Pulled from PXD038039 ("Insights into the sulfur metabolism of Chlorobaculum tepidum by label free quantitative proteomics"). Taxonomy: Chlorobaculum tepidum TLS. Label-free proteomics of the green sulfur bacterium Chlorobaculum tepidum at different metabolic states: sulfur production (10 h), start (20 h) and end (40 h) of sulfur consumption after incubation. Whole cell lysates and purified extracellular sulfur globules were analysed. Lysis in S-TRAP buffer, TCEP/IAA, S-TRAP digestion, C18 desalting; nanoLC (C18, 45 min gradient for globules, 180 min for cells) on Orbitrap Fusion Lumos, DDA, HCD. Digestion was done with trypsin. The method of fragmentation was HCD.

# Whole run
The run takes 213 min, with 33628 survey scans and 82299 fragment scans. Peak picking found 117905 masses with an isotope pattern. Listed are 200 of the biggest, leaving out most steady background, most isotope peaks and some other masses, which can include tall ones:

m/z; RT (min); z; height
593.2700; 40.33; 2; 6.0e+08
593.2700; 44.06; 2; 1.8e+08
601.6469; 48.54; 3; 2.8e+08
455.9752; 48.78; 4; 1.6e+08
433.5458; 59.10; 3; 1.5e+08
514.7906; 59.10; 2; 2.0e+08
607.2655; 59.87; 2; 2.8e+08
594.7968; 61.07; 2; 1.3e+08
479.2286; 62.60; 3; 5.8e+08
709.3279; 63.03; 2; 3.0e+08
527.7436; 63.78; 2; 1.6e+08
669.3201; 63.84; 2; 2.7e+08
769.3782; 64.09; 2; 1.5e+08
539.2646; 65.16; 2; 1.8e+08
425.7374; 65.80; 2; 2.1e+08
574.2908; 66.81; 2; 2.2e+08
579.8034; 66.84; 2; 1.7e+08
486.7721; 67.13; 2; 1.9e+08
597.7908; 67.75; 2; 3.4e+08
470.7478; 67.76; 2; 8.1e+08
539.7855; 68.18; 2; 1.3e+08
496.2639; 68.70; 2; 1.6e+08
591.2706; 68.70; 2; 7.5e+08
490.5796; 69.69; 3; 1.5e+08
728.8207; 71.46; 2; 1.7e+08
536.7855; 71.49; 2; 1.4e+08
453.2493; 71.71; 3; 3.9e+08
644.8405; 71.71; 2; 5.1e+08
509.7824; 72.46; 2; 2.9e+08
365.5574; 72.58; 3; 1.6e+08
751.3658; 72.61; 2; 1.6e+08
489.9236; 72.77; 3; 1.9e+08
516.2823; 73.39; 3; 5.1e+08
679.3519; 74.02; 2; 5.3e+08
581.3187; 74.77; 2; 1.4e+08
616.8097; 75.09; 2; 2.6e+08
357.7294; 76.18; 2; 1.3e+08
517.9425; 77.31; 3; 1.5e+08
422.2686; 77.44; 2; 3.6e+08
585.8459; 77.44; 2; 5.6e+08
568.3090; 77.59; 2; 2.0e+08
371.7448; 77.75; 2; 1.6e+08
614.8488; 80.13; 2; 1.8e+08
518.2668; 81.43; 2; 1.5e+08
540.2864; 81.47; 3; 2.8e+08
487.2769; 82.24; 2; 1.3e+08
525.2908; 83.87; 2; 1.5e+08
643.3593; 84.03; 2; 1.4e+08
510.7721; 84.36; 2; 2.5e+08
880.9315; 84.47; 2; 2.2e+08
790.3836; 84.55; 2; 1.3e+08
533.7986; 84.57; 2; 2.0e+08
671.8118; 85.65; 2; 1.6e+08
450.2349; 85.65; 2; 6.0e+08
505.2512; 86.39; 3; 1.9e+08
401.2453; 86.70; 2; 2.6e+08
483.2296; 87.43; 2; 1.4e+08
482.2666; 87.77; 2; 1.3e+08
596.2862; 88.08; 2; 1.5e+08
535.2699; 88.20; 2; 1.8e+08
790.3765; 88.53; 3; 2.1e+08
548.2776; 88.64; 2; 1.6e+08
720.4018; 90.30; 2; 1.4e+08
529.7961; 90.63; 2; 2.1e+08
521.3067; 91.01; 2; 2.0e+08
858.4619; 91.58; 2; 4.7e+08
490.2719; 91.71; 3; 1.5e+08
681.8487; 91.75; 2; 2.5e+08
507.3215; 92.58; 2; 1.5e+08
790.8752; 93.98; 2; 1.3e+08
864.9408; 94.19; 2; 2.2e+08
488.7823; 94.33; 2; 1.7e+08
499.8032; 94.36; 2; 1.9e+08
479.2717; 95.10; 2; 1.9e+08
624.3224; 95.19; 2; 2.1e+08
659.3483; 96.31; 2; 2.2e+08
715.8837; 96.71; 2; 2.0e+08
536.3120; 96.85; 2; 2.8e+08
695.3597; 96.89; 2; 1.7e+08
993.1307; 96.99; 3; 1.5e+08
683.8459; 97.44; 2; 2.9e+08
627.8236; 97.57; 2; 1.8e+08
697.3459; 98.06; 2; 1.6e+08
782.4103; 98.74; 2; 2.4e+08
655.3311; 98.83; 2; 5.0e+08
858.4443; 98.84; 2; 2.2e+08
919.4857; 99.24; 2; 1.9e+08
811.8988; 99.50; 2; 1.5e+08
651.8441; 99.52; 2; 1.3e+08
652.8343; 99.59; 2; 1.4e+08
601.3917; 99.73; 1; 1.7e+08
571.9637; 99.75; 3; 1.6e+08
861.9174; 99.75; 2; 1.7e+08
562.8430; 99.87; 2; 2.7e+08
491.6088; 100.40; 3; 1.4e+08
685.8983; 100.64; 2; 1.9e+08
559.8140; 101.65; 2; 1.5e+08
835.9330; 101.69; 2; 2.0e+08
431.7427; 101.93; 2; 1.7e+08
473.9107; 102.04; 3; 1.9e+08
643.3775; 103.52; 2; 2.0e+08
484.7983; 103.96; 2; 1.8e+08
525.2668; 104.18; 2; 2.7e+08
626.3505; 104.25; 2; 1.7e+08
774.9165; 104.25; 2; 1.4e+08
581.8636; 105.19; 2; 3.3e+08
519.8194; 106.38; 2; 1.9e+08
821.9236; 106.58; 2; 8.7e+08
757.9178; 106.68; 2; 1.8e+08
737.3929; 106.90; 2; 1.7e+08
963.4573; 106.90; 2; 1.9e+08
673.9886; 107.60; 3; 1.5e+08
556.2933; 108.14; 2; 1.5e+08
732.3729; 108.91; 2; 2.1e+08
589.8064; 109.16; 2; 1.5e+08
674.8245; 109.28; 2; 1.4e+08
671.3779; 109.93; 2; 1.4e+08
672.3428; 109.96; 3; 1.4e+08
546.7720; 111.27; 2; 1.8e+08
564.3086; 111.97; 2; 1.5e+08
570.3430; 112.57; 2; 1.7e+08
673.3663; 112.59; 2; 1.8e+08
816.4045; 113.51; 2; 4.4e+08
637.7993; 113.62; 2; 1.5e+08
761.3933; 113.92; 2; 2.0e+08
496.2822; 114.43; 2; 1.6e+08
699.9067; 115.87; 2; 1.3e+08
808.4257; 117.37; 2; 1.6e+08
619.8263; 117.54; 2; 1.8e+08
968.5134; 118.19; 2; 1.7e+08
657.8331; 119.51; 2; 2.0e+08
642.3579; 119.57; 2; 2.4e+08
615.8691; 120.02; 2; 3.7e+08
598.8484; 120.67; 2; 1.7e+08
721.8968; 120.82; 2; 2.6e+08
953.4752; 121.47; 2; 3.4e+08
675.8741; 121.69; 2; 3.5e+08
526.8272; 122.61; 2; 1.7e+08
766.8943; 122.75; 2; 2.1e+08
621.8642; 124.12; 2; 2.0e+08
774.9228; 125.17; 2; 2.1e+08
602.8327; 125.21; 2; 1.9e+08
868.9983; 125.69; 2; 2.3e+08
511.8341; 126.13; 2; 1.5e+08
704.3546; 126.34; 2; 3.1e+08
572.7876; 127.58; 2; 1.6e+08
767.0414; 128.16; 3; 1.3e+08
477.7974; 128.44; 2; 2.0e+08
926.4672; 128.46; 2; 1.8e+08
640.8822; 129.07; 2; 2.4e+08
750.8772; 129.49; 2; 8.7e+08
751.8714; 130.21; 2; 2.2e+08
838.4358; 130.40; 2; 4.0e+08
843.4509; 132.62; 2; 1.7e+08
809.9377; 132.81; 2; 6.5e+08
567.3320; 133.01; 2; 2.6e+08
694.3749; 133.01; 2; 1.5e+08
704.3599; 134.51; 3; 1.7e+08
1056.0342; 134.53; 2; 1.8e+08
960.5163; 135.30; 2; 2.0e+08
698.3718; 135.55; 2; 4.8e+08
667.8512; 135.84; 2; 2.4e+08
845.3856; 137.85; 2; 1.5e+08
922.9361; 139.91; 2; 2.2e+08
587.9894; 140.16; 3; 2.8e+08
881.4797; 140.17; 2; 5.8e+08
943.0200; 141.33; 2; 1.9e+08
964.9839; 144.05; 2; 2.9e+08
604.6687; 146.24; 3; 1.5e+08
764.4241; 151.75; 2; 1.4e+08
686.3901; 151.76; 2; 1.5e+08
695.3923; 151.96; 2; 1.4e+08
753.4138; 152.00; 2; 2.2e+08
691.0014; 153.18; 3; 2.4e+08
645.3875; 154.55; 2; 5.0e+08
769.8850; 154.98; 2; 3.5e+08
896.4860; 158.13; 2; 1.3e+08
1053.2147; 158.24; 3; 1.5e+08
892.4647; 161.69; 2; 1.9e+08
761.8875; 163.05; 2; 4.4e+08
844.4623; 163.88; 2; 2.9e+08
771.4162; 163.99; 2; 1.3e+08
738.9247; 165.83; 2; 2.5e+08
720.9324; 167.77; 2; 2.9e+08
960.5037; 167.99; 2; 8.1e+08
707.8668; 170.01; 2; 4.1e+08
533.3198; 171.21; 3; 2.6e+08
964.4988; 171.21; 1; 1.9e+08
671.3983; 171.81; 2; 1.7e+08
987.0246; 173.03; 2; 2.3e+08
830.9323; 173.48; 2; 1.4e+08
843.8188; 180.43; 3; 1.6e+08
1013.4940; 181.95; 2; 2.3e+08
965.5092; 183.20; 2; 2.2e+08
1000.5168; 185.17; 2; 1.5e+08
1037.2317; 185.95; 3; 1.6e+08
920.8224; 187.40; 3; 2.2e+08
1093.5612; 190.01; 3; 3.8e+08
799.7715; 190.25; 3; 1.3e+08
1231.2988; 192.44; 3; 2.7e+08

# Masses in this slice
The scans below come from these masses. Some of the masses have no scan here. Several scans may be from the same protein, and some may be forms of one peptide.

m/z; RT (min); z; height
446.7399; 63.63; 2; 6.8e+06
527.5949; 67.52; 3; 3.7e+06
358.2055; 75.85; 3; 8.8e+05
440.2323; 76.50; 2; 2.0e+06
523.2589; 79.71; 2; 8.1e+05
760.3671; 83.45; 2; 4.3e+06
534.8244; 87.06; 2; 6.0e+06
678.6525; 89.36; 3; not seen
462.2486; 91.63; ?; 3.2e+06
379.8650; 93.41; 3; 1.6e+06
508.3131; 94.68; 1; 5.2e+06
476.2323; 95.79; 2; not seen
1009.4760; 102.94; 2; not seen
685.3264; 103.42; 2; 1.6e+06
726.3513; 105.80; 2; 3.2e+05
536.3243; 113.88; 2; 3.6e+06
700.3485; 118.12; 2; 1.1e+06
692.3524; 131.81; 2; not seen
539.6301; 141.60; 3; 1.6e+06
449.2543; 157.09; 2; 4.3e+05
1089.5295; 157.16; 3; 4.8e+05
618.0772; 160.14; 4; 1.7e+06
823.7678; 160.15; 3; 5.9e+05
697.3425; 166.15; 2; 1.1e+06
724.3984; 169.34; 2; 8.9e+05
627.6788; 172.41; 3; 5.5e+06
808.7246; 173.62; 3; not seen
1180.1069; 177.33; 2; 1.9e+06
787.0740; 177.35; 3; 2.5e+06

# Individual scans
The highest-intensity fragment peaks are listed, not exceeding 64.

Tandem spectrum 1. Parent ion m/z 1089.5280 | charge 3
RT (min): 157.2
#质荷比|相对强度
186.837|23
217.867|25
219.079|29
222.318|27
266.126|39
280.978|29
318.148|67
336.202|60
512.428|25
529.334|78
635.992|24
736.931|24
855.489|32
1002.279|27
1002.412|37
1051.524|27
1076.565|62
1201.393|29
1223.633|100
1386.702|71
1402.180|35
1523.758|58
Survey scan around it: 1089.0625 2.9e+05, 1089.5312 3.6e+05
Peak labels: 336.202 b3 | 1076.565 y11 | 1223.633 y12 | 1386.702 y13 | 1523.758 y14
Assignment: VVHQVDSTEFGISDIDHYFSSSGSLQLAAR isolated at M+1
Certainty: 55%

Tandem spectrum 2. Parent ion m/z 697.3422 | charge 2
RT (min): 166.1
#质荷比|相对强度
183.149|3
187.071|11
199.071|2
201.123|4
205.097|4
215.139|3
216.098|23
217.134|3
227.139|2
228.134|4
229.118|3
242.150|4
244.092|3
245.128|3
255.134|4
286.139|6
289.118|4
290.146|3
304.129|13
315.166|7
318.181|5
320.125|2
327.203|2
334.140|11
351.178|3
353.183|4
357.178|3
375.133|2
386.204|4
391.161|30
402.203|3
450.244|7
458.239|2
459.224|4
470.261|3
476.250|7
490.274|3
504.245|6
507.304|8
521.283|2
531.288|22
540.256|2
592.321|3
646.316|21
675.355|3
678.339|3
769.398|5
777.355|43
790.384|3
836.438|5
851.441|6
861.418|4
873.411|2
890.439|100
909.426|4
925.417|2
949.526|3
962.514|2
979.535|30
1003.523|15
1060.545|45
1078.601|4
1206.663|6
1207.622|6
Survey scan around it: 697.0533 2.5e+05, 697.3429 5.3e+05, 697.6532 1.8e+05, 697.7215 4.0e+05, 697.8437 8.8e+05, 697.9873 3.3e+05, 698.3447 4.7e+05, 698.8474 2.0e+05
Peak labels: 187.071 b2 | 201.123 int. LD-28 | 205.097 int. FG | 229.118 int. LD | 242.150 int. QL | 244.092 int. DQ | 290.146 y2 | 318.181 int. FGI | 334.140 b3 | 357.178 int. DQL | 375.133 int. MDQ | 386.204 y3-17 | 391.161 b4 | 476.250 a5 | 504.245 b5 | 531.288 y4 | 646.316 y5 | 777.355 y6 | 873.411 y7-17 | 890.439 y7 | 1003.523 y8 | 1060.545 y9 | 1207.622 y10
Assignment: DAFGILMDQLDR
Certainty: 99%
Probably co-isolated: TNVAVGVELQVPIFDGFRK, 3+, precursor 697.05. Ions: 216.098 b2 | 315.166 b3 | 507.304 y4 | 769.398 y6 | 979.535 y8 | 1078.601 y9 | 1206.663 y10

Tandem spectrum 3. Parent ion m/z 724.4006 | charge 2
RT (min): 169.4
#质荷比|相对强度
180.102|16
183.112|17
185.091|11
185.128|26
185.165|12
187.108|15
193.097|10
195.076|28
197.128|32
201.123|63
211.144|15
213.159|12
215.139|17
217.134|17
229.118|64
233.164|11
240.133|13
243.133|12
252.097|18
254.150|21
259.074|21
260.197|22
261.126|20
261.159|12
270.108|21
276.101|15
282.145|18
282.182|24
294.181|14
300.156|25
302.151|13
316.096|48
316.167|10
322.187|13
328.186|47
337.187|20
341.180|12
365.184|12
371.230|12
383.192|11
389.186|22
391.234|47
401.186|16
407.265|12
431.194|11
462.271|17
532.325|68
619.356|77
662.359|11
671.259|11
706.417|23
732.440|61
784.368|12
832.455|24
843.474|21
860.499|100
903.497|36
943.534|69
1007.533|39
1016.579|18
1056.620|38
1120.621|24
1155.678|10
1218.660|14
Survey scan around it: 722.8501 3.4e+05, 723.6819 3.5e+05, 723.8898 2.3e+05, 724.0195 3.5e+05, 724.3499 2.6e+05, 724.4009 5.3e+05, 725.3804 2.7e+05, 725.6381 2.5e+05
Peak labels: 201.123 a2 | 229.118 b2 | 322.187 y2 | 328.186 b3 | 389.186 int. LM(ox)Q | 532.325 y4 | 619.356 y5 | 732.440 y6 | 843.474 y7-17 | 860.499 y7 | 943.534 y8-64 | 1007.533 y8 | 1056.620 y9-64 | 1120.621 y9
Assignment: IDVLM(ox)QLSPIFR
Certainty: 99%

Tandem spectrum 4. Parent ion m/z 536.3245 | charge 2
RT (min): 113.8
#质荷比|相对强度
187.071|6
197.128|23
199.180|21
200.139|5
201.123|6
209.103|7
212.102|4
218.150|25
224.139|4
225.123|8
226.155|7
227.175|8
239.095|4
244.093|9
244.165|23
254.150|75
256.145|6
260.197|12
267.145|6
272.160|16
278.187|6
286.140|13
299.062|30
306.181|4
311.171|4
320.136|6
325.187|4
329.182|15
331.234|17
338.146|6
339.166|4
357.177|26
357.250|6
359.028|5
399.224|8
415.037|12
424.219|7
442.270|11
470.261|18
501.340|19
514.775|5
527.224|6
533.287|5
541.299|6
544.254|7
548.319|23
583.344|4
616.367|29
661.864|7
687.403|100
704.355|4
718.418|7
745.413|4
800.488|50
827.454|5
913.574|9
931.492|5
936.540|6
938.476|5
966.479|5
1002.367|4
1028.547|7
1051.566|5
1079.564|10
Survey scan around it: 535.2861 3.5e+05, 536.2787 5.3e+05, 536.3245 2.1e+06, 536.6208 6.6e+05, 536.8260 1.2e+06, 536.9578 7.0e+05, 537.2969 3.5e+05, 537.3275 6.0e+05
Peak labels: 187.071 int. AD | 199.180 int. LI-28 | 200.139 y2-18 | 201.123 y2-17 | 218.150 y2 | 227.175 int. LI | 244.093 int. ADG | 244.165 a3 | 254.150 b3-18 | 272.160 b3 | 286.140 int. DGL | 331.234 y3 | 357.177 int. IADG | 399.224 int. DGLI | 501.340 y5 | 616.367 y6 | 687.403 y7 | 800.488 y8 | 913.574 y9
Assignment: GTLIADGLIAK
Certainty: 99%

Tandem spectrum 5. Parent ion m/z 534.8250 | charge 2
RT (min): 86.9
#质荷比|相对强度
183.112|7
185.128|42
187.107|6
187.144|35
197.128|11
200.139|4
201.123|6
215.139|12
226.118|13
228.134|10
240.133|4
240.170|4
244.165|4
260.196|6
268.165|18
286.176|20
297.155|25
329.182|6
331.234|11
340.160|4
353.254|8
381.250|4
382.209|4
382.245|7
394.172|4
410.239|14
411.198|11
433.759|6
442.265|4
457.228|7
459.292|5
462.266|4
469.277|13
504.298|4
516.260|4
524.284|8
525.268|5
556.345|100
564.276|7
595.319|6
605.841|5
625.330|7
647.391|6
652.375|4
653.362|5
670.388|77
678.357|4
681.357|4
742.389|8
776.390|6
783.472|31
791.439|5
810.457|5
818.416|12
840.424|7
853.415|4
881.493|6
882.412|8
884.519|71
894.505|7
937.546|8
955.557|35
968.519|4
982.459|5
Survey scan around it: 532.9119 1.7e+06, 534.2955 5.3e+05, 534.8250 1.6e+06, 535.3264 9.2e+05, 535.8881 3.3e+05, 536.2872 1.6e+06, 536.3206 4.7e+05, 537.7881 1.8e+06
Peak labels: 185.128 b2 | 187.144 int. TL-28 | 197.128 int. TL-18 | 200.139 int. LN-28 | 215.139 int. TL | 226.118 int. PQ | 228.134 int. LN | 260.196 y2 | 268.165 b3-18 | 286.176 b3 | 297.155 int. PQA | 329.182 int. TLN | 331.234 y3 | 340.160 int. NPQ | 381.250 b4-18 | 410.239 int. PQAI | 411.198 int. NPQA | 433.759 y8-18^2 | 442.265 y4-17 | 459.292 y4 | 469.277 y9-18^2 | 556.345 y5 | 653.362 y6-17 | 670.388 y6 | 783.472 y7 | 791.439 b8-18 | 884.519 y8 | 937.546 y9-18 | 955.557 y9
Assignment: LATLNPQAIK
Certainty: 99%

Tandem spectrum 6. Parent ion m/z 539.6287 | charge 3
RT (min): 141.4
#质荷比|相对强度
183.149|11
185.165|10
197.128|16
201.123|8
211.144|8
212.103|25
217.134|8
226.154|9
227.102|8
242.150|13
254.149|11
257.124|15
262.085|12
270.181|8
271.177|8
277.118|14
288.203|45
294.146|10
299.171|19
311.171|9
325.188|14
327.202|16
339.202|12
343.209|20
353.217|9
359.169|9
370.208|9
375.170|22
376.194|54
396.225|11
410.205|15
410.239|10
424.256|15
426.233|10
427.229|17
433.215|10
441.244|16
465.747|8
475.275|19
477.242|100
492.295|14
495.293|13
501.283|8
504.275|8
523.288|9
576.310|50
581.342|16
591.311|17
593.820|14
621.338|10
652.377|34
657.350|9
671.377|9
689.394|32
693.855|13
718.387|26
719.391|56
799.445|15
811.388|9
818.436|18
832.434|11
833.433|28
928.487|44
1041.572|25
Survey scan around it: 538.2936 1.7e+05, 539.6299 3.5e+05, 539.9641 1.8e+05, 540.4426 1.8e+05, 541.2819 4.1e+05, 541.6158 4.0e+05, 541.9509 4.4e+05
Peak labels: 325.188 int. NPL | 339.202 int. PLQ | 359.169 y4-17 | 376.194 y4 | 410.239 int. PLQA | 477.242 y5 | 576.310 y6 | 581.342 b5 | 652.377 b6 | 671.377 y7-18 | 689.394 y7 | 799.445 b7 | 818.436 y8 | 928.487 b8 | 1041.572 b9
Assignment: KNPLQAFELVTGGSR
Certainty: 99%

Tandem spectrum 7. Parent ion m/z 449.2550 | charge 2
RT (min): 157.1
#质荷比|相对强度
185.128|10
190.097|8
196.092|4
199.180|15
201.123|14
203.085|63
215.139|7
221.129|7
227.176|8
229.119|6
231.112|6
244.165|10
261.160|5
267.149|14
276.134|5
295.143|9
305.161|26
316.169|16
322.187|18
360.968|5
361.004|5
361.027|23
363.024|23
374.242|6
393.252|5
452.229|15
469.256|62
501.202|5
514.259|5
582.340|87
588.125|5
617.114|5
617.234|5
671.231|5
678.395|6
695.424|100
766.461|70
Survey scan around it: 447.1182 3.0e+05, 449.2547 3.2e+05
Peak labels: 185.128 int. AL | 199.180 int. LL-28 | 203.085 b2 | 227.176 int. LL | 261.160 int. LF | 267.149 int. FF-28 | 295.143 int. FF | 305.161 y2-17 | 316.169 b3 | 322.187 y2 | 374.242 int. LLF | 452.229 y3-17 | 469.256 y3 | 582.340 y4 | 678.395 y5-17 | 695.424 y5 | 766.461 y6
Assignment: MALLFFR
Certainty: 99%

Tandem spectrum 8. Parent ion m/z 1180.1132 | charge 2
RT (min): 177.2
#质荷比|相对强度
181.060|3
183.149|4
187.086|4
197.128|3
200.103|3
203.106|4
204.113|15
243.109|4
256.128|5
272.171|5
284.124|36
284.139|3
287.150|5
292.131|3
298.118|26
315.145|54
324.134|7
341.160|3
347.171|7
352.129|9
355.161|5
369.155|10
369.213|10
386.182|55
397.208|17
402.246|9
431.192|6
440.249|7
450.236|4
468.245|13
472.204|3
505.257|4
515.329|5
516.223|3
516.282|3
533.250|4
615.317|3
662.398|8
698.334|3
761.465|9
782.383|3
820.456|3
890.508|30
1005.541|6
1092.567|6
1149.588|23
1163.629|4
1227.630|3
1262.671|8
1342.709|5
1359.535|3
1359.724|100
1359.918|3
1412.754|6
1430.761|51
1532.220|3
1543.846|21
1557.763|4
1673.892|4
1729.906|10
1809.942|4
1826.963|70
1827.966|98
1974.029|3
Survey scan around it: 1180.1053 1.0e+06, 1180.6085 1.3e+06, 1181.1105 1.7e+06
Peak labels: 200.103 int. QA | 284.124 int. PGE | 287.150 a2 | 298.118 b2-17 | 315.145 b2 | 347.171 int. QAF | 369.155 b3-17 | 386.182 b3 | 397.208 int. PGEI | 402.246 y4 | 431.192 int. FPGE | 468.245 int. PGEIA | 505.257 a4 | 515.329 y5 | 516.223 b4-17 | 533.250 b4 | 662.398 y6 | 761.465 y7 | 890.508 y8 | 1005.541 y9 | 1092.567 y10 | 1149.588 y11 | 1262.671 y12 | 1342.709 y13-17 | 1359.724 y13 | 1412.754 y14-18 | 1430.761 y14 | 1543.846 y15 | 1729.906 y17 | 1809.942 y18-17 | 1826.963 y18 | 1827.966 y18 isotope | 1974.029 y19
Assignment: WQAFPGEIAPIGSDEVFLGGLR
Certainty: 99%

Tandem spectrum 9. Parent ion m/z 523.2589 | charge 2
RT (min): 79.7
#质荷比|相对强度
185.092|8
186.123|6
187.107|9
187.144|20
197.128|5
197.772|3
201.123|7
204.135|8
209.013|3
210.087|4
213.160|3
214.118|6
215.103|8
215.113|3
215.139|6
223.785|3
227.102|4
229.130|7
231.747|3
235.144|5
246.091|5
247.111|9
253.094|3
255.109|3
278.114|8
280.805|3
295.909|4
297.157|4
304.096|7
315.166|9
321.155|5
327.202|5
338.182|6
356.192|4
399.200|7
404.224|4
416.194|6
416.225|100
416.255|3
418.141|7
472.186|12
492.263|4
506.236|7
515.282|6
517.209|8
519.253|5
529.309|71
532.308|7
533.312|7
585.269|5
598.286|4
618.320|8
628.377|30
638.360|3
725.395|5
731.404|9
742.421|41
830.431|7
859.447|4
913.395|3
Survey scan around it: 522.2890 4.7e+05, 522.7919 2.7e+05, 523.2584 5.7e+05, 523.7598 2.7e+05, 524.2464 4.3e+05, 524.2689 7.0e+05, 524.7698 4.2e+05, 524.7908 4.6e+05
Peak labels: 185.092 int. PS | 186.123 int. NV-28 | 213.160 int. VL | 214.118 int. NV | 215.113 y2-17 | 246.091 int. MN | 304.096 b3 | 327.202 int. NVL | 399.200 y4-17 | 416.225 y4 | 418.141 b4 | 517.209 b5 | 529.309 y5 | 628.377 y6 | 725.395 y7-17 | 742.421 y7
Assignment: DGMNVLPSGR
Certainty: 90%

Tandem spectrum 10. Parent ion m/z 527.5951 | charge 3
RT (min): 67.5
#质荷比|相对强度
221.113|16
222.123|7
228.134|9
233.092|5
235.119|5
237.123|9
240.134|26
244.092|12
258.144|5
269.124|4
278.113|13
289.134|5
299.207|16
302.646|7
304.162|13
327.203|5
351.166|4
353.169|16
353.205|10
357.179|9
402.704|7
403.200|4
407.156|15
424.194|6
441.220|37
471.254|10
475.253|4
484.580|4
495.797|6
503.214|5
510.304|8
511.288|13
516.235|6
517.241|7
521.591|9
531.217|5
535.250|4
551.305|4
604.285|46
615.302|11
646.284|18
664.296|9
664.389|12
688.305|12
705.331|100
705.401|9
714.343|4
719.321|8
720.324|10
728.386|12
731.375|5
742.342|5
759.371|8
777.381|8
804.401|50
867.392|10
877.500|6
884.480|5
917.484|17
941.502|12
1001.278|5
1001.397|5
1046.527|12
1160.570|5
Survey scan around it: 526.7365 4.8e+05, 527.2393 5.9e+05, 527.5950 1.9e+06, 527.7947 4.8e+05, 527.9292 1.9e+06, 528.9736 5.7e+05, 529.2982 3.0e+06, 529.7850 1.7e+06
Peak labels: 221.113 y3^2 | 240.134 b2-18 | 244.092 int. NE | 258.144 b2 | 278.113 int. YN | 302.646 y4^2 | 304.162 y2 | 353.169 y5^2 | 357.179 int. NEL | 402.704 y6^2 | 403.200 b3-18 | 407.156 int. YNE | 424.194 y3-17 | 441.220 y3 | 484.580 y11^3 | 517.241 b4-18 | 521.591 p-18^3 | 531.217 int. TYHE | 535.250 b4 | 604.285 y4 | 646.284 b5-18 | 664.296 b5 | 688.305 y5-17 | 705.331 y5 | 759.371 b6-18 | 777.381 b6 | 804.401 y6 | 917.484 y7 | 1046.527 y8 | 1160.570 y9
Assignment: EKYNELVTYHER
Certainty: 99%
Probably co-isolated: IGGVLVM(ox)GHR, 2+, precursor 527.80. Ions: 228.134 b3 | 327.203 b4 | 516.235 y4 | 615.302 y5 | 728.386 y6 | 884.480 y8 | 941.502 y9

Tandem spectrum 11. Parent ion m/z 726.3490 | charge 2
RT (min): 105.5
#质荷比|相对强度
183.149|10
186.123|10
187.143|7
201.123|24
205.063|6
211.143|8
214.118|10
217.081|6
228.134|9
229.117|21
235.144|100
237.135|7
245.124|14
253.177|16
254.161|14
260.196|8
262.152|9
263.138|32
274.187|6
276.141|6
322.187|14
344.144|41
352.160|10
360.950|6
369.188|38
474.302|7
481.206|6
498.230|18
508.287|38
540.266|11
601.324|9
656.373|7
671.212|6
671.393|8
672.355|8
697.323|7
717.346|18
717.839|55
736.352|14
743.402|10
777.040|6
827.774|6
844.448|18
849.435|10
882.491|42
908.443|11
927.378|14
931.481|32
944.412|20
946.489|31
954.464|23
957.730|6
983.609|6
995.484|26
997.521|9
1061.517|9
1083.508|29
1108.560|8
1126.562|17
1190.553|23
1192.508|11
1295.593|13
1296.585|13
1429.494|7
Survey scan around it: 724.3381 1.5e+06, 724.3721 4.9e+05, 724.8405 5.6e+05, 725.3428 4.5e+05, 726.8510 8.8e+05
Peak labels: 237.135 b2-17 | 245.124 y2-17 | 254.161 b2 | 262.152 y2 | 352.160 b3-17 | 369.188 b3 | 481.206 b4-17 | 498.230 b4 | 508.287 y4 | 717.346 p-18^2 | 717.839 p-17^2 | 927.378 b8-17 | 944.412 b8 | 954.464 y8 | 1083.508 y9 | 1190.553 b10 | 1295.593 y11 | 1296.585 y11 isotope
Assignment: RPDEPFSDFVSR
Certainty: 99%
Probably co-isolated: YVEDPLAEEM(ox)LK, 2+, precursor 726.85. Ions: 260.196 y2 | 263.138 b2 | 736.352 y6 | 849.435 y7 | 946.489 y8 | 1061.517 y9

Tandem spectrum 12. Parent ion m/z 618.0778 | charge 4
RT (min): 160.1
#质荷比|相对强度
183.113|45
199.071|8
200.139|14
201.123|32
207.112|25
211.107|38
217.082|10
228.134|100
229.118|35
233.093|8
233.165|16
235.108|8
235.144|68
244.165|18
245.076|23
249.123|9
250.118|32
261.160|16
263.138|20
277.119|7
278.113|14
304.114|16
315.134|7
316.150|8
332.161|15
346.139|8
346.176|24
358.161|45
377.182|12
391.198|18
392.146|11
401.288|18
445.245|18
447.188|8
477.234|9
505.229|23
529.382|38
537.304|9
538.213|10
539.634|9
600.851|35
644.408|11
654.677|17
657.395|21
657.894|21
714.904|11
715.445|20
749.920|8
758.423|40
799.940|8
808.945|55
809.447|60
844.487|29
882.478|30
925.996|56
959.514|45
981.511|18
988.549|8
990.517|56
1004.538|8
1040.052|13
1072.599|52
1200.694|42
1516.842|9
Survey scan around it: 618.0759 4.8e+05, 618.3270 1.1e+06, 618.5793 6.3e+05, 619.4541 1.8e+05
Peak labels: 199.071 int. ES-18 | 200.139 a2 | 201.123 int. VE-28 | 207.112 int. SF-28 | 211.107 b2-17 | 217.082 int. ES | 228.134 b2 | 229.118 int. VE | 235.108 int. SF | 235.144 int. YV-28 | 245.076 int. DE | 249.123 int. FT | 250.118 int. NY-28 | 263.138 int. YV | 278.113 int. NY | 304.114 int. TSD | 316.150 int. VES | 358.161 int. LDE | 377.182 int. NYV | 391.198 b3 | 401.288 y3 | 529.382 y4 | 539.634 y14^3 | 600.851 y10^2 | 644.408 y5 | 657.395 y11^2 | 657.894 y11^2 isotope | 714.904 y12^2 | 715.445 y6 | 758.423 y13^2 | 799.940 y14-18^2 | 808.945 y14^2 | 809.447 y14^2 isotope | 844.487 y7 | 882.478 y15^2 | 925.996 y16^2 | 959.514 y8 | 981.511 y17-18^2 | 990.517 y17^2 | 1040.052 y18^2 | 1072.599 y9 | 1200.694 y10
Assignment: LNYVESFTSDIKLDEADKLLR
Certainty: 99%

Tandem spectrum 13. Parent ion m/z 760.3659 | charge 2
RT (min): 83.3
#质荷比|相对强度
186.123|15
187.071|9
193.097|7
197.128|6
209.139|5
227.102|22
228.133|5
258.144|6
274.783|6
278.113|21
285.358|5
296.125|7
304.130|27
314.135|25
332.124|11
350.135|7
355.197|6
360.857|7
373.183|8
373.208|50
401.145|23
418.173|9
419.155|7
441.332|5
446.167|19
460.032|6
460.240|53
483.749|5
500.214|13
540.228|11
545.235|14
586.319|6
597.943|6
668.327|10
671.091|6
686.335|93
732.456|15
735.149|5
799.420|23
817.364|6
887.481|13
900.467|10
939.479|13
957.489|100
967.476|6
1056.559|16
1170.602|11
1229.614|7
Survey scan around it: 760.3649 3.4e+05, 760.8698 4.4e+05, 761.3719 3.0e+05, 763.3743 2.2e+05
Peak labels: 187.071 b2 | 227.102 int. PE | 258.144 y2-18 | 278.113 int. YN | 296.125 int. PES-18 | 314.135 int. PES | 332.124 b3-18 | 350.135 b3 | 355.197 y3-18 | 373.208 y3 | 446.167 b4-18 | 460.240 y4 | 540.228 int. PESPE | 545.235 b5-18 | 668.327 y6-18 | 686.335 y6 | 799.420 y7 | 900.467 y8 | 939.479 y9-18 | 957.489 y9 | 1056.559 y10 | 1170.602 y11
Assignment: EGYNVGTLPESPEK
Certainty: 99%

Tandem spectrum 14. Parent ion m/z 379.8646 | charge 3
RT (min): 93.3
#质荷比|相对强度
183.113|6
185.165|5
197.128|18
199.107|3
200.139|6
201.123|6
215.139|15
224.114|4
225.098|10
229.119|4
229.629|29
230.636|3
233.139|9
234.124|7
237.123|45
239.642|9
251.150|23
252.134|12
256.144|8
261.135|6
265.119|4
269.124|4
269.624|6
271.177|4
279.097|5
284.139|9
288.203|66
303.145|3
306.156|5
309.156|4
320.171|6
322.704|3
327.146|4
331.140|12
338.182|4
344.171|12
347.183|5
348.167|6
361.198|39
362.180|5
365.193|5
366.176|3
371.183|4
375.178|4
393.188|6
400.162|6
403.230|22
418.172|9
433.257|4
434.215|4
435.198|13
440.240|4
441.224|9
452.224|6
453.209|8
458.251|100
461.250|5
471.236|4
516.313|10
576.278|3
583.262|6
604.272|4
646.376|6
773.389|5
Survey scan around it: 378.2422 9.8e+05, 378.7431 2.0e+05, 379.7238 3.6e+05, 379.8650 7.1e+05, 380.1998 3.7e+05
Peak labels: 200.139 a2 | 229.629 y3^2 | 320.171 int. IHS-18 | 338.182 int. IHS | 344.171 y2-17 | 347.183 b3-18 | 348.167 b3-17 | 361.198 y2 | 365.193 b3 | 434.215 b4-18 | 435.198 b4-17 | 440.240 y3-18 | 441.224 y3-17 | 452.224 b4 | 453.209 int. HSID | 458.251 y3 | 773.389 y6
Assignment: NIHSIDPWR
Certainty: 98%

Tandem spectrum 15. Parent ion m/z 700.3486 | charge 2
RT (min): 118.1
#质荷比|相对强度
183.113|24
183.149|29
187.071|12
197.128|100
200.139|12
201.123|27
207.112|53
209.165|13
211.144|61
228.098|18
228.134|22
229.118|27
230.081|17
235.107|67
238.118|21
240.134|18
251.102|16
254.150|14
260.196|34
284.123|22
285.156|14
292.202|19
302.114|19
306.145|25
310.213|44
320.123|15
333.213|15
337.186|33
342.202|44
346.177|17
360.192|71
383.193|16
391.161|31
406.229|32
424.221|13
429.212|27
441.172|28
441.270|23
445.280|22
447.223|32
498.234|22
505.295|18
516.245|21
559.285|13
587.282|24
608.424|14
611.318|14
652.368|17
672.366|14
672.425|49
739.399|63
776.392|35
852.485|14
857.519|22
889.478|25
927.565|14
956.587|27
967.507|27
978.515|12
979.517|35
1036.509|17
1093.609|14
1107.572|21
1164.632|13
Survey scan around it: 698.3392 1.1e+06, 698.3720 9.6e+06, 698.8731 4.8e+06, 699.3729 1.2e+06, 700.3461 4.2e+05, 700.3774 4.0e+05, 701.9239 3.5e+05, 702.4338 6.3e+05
Peak labels: 183.113 b2-18 | 201.123 b2 | 346.177 b3-18 | 360.192 y6^2 | 447.223 b4-64 | 776.392 y7 | 889.478 y8 | 1036.509 y9
Assignment: VTYM(ox)LGWDAVTK
Certainty: 85%
Probably co-isolated: INGM(ox)DISFVTSAK, 2+, precursor 699.85. Ions: 228.134 b2 | 285.156 b3 | 406.229 y4 | 505.295 y5 | 652.368 y6 | 739.399 y7 | 852.485 y8 | 967.507 y9

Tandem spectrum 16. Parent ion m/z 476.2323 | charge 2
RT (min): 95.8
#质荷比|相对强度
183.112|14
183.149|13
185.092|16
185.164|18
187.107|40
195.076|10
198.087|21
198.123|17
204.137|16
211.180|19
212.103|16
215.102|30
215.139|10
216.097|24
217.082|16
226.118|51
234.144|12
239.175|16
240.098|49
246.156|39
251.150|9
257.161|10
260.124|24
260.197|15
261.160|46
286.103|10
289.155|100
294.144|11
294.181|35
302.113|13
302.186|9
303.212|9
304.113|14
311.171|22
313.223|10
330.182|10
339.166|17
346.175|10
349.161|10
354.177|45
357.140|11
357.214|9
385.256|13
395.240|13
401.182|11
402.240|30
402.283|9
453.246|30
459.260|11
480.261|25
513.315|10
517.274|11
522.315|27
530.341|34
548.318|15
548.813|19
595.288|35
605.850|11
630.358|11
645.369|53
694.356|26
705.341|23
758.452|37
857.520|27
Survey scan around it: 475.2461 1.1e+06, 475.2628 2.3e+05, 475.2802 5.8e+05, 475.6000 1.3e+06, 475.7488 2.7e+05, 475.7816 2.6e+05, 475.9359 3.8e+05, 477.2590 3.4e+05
Peak labels: 240.098 b2-18 | 294.181 y2 | 339.166 b3-18 | 480.261 y3 | 595.288 y4 | 694.356 y5
Assignment: EQVDWFK
Certainty: 75%
Probably co-isolated: VDPQQVIDQVRK, 3+, precursor 475.60. Ions: 215.102 b2 | 303.212 y2 | 402.283 y3 | 530.341 y4 | 645.369 y5 | 758.452 y6 | 857.520 y7

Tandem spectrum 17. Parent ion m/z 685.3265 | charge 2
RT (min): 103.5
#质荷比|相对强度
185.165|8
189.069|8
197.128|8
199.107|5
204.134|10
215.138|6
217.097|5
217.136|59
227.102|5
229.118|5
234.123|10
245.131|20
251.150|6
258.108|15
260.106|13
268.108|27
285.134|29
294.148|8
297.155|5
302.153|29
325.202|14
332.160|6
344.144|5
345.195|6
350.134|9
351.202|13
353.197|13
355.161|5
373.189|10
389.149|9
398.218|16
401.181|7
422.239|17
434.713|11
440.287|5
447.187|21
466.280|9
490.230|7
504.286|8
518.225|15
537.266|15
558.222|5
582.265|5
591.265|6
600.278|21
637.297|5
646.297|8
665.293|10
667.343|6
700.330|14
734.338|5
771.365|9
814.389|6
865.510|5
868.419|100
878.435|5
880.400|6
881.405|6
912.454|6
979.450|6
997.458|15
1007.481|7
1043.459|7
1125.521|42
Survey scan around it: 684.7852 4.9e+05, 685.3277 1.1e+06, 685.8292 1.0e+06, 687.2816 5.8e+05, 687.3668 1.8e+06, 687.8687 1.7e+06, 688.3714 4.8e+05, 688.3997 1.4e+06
Peak labels: 189.069 int. MG | 199.107 int. EP-28 | 204.134 y2 | 217.136 a2 | 227.102 int. EP | 245.131 b2 | 258.108 int. GAE | 260.106 int. MGA | 302.153 b3 | 332.160 int. PAY | 345.195 a4 | 350.134 int. AYD | 351.202 y3 | 355.161 int. GAEP | 373.189 b4 | 389.149 int. MGAE | 422.239 y4 | 434.713 y8^2 | 447.187 int. PAYD | 490.230 y9-18^2 | 518.225 int. PAYDA | 537.266 y5 | 665.293 int. PAYDAF | 700.330 y6 | 771.365 y7 | 868.419 y8 | 979.450 y9-18 | 997.458 y9 | 1125.521 y11
Assignment: LMGAEPAYDAFGK
Certainty: 99%

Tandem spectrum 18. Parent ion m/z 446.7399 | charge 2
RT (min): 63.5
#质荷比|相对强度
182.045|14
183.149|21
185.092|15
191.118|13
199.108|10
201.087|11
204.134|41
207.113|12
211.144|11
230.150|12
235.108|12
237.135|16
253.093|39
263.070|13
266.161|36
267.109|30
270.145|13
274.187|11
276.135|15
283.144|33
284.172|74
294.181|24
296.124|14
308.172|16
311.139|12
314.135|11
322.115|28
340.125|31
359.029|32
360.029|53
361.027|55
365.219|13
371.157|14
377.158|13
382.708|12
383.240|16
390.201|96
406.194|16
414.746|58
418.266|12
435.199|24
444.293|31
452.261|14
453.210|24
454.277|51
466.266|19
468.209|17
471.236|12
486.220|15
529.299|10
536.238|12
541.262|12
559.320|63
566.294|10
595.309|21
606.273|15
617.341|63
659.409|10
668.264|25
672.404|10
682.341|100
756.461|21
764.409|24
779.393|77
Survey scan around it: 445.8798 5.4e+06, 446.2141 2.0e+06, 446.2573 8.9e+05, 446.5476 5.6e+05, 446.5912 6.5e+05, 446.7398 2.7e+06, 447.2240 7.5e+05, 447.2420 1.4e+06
Peak labels: 183.149 a2 | 211.144 b2 | 294.181 y2 | 296.124 int. PSE-18 | 314.135 int. PSE | 365.219 y3 | 390.201 y7^2 | 466.266 y4 | 486.220 int. PSETA | 595.309 y5 | 682.341 y6 | 779.393 y7
Assignment: IPSETAFK
Certainty: 90%
Probably co-isolated: KSVHEPLQTGLK, 3+, precursor 446.26. Ions: 418.266 y4 | 452.261 b4 | 659.409 y6 | 756.461 y7

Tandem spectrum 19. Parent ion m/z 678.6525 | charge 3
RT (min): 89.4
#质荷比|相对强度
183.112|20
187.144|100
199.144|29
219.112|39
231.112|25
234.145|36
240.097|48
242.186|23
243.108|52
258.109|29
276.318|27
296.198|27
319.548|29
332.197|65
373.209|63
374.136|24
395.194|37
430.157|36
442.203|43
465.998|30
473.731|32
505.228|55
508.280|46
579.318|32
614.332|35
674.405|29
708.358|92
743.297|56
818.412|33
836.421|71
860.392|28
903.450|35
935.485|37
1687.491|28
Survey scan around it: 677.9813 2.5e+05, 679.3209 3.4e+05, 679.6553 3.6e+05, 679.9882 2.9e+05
Peak labels: 243.108 b2 | 395.194 y3 | 430.157 int. QGED | 442.203 b4 | 508.280 y4 | 579.318 y5 | 708.358 y6 | 743.297 b7 | 818.412 y7-18 | 836.421 y7 | 935.485 y8
Assignment: NQAQGEDVEQVQEAIM(ox)TK
Certainty: 99%

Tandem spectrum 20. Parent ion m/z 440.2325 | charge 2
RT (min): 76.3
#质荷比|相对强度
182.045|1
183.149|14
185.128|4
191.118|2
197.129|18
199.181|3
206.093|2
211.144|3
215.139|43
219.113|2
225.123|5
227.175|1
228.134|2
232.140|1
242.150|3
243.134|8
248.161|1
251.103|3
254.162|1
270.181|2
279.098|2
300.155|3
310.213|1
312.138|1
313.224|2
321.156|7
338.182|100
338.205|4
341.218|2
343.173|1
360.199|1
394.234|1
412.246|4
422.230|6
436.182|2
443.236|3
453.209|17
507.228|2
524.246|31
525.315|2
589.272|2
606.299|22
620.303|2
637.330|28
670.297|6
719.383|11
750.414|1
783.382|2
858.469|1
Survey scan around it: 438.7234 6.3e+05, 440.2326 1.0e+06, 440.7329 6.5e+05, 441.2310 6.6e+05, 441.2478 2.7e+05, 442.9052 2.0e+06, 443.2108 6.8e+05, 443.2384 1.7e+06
Peak labels: 185.128 int. LA | 199.181 int. LL-28 | 215.139 a2 | 225.123 b2-18 | 227.175 int. LL | 243.134 b2 | 251.103 int. DY-28 | 279.098 int. DY | 300.155 int. LAD | 321.156 y2-17 | 338.182 y2 | 338.205 b3-18 | 436.182 y3-17 | 453.209 y3 | 524.246 y4 | 620.303 y5-17 | 637.330 y5 | 750.414 y6
Assignment: ELLADYR
Certainty: 99%

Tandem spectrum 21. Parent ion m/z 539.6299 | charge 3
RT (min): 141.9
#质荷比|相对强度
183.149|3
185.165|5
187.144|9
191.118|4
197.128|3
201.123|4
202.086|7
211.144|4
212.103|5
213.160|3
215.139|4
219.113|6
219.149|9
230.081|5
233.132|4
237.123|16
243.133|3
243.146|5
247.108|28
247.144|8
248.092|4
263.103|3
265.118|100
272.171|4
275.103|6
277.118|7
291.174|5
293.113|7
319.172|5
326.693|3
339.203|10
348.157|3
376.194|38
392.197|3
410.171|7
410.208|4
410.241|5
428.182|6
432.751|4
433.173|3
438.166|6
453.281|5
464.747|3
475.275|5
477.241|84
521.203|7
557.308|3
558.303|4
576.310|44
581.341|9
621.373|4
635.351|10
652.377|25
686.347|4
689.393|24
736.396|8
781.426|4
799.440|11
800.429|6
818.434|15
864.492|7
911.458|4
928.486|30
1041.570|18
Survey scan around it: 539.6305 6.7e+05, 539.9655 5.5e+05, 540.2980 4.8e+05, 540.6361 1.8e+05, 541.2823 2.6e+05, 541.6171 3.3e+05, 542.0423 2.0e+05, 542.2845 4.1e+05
The same precursor as scan 6. Recurring here: that scan's b7, b8, b9, y4, y5, y6, y7 and y8.
Peak labels: 183.149 int. PL-28 | 185.165 int. LV-28 | 191.118 int. AF-28 | 201.123 int. VT | 211.144 int. PL | 212.103 int. NP | 213.160 int. LV | 215.139 int. EL-28 | 219.113 int. AF | 243.133 int. EL | 243.146 b2 | 277.118 int. FE | 291.174 b5^2 | 319.172 y3 | 326.693 b6^2 | 339.203 int. PLQ | 348.157 int. AFE | 376.194 y4 | 410.241 int. PLQA | 453.281 b4 | 464.747 b8^2 | 477.241 y5 | 557.308 int. PLQAF | 558.303 y6-18 | 576.310 y6 | 581.341 b5 | 635.351 b6-17 | 652.377 b6 | 686.347 int. PLQAFE | 689.393 y7 | 799.440 b7 | 800.429 y8-18 | 818.434 y8 | 911.458 b8-17 | 928.486 b8 | 1041.570 b9
Assignment: KNPLQAFELVTGGSR
Certainty: 99%

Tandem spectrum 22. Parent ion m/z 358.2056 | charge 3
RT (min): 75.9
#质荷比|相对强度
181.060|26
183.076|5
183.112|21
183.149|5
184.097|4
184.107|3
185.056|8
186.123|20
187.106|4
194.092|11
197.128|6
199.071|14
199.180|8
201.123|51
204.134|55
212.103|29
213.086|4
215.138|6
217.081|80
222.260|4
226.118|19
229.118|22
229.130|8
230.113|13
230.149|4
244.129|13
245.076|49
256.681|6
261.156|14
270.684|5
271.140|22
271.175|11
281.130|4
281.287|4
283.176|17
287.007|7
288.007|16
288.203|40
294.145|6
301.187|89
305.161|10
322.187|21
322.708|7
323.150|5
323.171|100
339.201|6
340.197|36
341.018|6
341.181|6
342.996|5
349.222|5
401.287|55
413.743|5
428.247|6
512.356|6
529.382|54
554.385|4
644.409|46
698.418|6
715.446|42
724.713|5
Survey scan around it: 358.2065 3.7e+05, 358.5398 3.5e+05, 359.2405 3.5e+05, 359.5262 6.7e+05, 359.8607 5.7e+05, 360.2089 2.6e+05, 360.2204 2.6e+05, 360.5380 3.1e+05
Against scan 12, the neutral mass is about 1396.69 Da lighter. Shared peaks include scan 12's y3, y4, y5 and y6.
Peak labels: 201.123 a2 | 229.118 b2 | 256.681 y4-17^2 | 271.175 y2-17 | 288.203 y2 | 322.708 y5^2 | 349.222 y6-18^2 | 401.287 y3 | 413.743 y7-18^2 | 428.247 int. ADKL | 512.356 y4-17 | 529.382 y4 | 644.409 y5 | 698.418 y6-17 | 715.446 y6
Assignment: LDEADKLLR
Certainty: 99%

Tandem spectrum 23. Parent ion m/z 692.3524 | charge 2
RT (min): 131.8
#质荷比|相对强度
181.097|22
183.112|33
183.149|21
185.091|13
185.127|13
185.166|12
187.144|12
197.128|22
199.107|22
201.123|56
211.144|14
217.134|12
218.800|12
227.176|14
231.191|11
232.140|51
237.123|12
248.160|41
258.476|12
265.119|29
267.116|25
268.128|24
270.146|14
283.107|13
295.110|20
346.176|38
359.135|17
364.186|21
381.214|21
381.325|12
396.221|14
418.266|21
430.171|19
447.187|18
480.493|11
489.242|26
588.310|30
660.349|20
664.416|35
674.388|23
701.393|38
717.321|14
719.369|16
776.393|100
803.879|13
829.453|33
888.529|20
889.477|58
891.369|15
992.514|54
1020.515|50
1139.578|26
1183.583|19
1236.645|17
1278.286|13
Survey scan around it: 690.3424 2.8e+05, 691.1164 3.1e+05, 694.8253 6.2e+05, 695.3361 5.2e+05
Against scan 15, the neutral mass is about 15.99 Da lighter. The peaks in common include that scan's b2, y7 and y8. Shifted by that mass: that scan's y9 to 1020.515.
Peak labels: 183.112 b2-18 | 201.123 b2 | 248.160 y2 | 346.176 b3-18 | 359.135 int. GWD | 364.186 b3 | 418.266 y4 | 430.171 int. GWDA | 719.369 y6 | 776.393 y7 | 889.477 y8 | 1020.515 y9 | 1183.583 y10
Assignment: VTYMLGWDAVTK
Certainty: 99%

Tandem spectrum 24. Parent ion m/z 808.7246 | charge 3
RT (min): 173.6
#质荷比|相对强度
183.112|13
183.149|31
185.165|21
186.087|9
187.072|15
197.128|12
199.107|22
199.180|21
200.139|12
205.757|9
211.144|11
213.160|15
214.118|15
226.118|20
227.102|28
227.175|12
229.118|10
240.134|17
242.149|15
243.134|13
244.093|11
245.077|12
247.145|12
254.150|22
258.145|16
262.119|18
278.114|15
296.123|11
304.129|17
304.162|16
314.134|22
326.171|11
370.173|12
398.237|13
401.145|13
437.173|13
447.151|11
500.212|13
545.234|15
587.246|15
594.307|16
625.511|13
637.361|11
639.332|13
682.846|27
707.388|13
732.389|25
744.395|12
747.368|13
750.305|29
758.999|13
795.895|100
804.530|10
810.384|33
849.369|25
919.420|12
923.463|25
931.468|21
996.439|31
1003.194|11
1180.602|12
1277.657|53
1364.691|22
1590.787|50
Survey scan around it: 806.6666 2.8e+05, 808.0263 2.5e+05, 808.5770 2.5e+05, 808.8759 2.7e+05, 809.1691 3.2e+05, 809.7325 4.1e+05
Against scan 13, this peptide measures about 904.43 Da heavier. The peaks in common include scan 13's b2. Shifted by that mass: that scan's y3 to 1277.657 (y10 here), y4 to 1364.691 (y11 here), y6 to 1590.787 (y13 here).
Peak labels: 187.072 b2 | 240.134 int. VGT-18 | 258.145 int. VGT | 296.123 int. PES-18 | 314.134 int. PES | 447.151 b4-17 | 545.234 b5-18 | 639.332 y10^2 | 682.846 y11^2 | 744.395 int. PEKLFE | 747.368 y12^2 | 795.895 y13^2 | 810.384 y6 | 923.463 y7 | 1180.602 y9 | 1277.657 y10 | 1364.691 y11 | 1590.787 y13
Assignment: EGYNVGTLPESPEKLFEMLDR
Certainty: 90%

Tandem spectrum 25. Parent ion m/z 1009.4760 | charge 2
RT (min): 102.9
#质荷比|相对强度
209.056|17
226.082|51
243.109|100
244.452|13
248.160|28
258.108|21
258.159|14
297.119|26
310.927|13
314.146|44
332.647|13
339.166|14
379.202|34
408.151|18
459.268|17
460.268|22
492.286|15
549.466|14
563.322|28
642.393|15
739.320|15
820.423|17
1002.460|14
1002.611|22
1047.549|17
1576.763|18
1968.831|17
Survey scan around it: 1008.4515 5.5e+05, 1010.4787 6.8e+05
Against scan 19, the neutral mass is about 16.00 Da lighter. Shared peaks include that scan's b2. Moved by the same mass: scan 19's y3 to 379.202, y4 to 492.286, y5 to 563.322, y7 to 820.423.
Peak labels: 226.082 b2-17 | 243.109 b2 | 248.160 y2 | 258.108 int. EQ | 297.119 b3-17 | 314.146 b3 | 379.202 y3 | 492.286 y4 | 563.322 y5 | 820.423 y7 | 1047.549 y9 | 1576.763 y14
Assignment: NQAQGEDVEQVQEAIMTK
Certainty: 99%

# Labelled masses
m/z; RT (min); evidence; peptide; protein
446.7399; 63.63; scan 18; IPSETAFK; bchH-3
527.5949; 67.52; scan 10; EKYNELVTYHER; bchH-3
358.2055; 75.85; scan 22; LDEADKLLR; bchH-3
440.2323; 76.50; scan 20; ELLADYR; bchH-3
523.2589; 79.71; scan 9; DGMNVLPSGR; bchH-3
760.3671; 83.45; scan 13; EGYNVGTLPESPEK; bchH-3
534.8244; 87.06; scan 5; LATLNPQAIK; bchH-3
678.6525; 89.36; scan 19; NQAQGEDVEQVQEAIM(ox)TK; bchH-3
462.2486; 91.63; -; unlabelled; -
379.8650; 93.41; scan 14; NIHSIDPWR; bchH-3
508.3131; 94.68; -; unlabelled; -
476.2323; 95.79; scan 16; EQVDWFK (uncertain); bchH-3, if the peptide is right
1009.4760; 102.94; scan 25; NQAQGEDVEQVQEAIMTK; bchH-3
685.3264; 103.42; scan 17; LMGAEPAYDAFGK; bchH-3
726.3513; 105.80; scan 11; RPDEPFSDFVSR; bchH-3
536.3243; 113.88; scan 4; GTLIADGLIAK; bchH-3
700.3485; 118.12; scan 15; VTYM(ox)LGWDAVTK; bchH-3
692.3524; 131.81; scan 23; VTYMLGWDAVTK; bchH-3
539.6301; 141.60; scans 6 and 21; KNPLQAFELVTGGSR; bchH-3
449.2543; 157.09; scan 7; MALLFFR; bchH-3
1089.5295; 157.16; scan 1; VVHQVDSTEFGISDIDHYFSSSGSLQLAAR isolated at M+1 (uncertain); bchH-3, if the peptide is right
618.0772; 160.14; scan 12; LNYVESFTSDIKLDEADKLLR; bchH-3
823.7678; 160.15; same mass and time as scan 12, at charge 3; LNYVESFTSDIKLDEADKLLR; bchH-3
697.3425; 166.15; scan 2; DAFGILMDQLDR; bchH-3
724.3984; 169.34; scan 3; IDVLM(ox)QLSPIFR; bchH-3
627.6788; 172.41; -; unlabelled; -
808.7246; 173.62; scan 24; EGYNVGTLPESPEKLFEMLDR; bchH-3
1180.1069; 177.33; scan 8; WQAFPGEIAPIGSDEVFLGGLR; bchH-3
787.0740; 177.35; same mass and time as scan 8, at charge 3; WQAFPGEIAPIGSDEVFLGGLR; bchH-3

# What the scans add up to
- Scans 2, 3, 4, 5, 6, 7, 8, 9, 10, 11, 12, 13, 14, 15, 17, 18, 19, 20, 21, 22, 23, 24 and 25: 20 peptides of magnesium chelatase (bchH-3, H2VFJ9). These scans cover residues 236-242, 444-464, 483-494, 501-522, 650-656, 659-676, 689-700, 801-815, 868-894, 896-906, 942-954, 971-994, 1134-1154, 1185-1196 and 1220-1229 of its 1271 residues. Scans 1 and 16 may belong here too.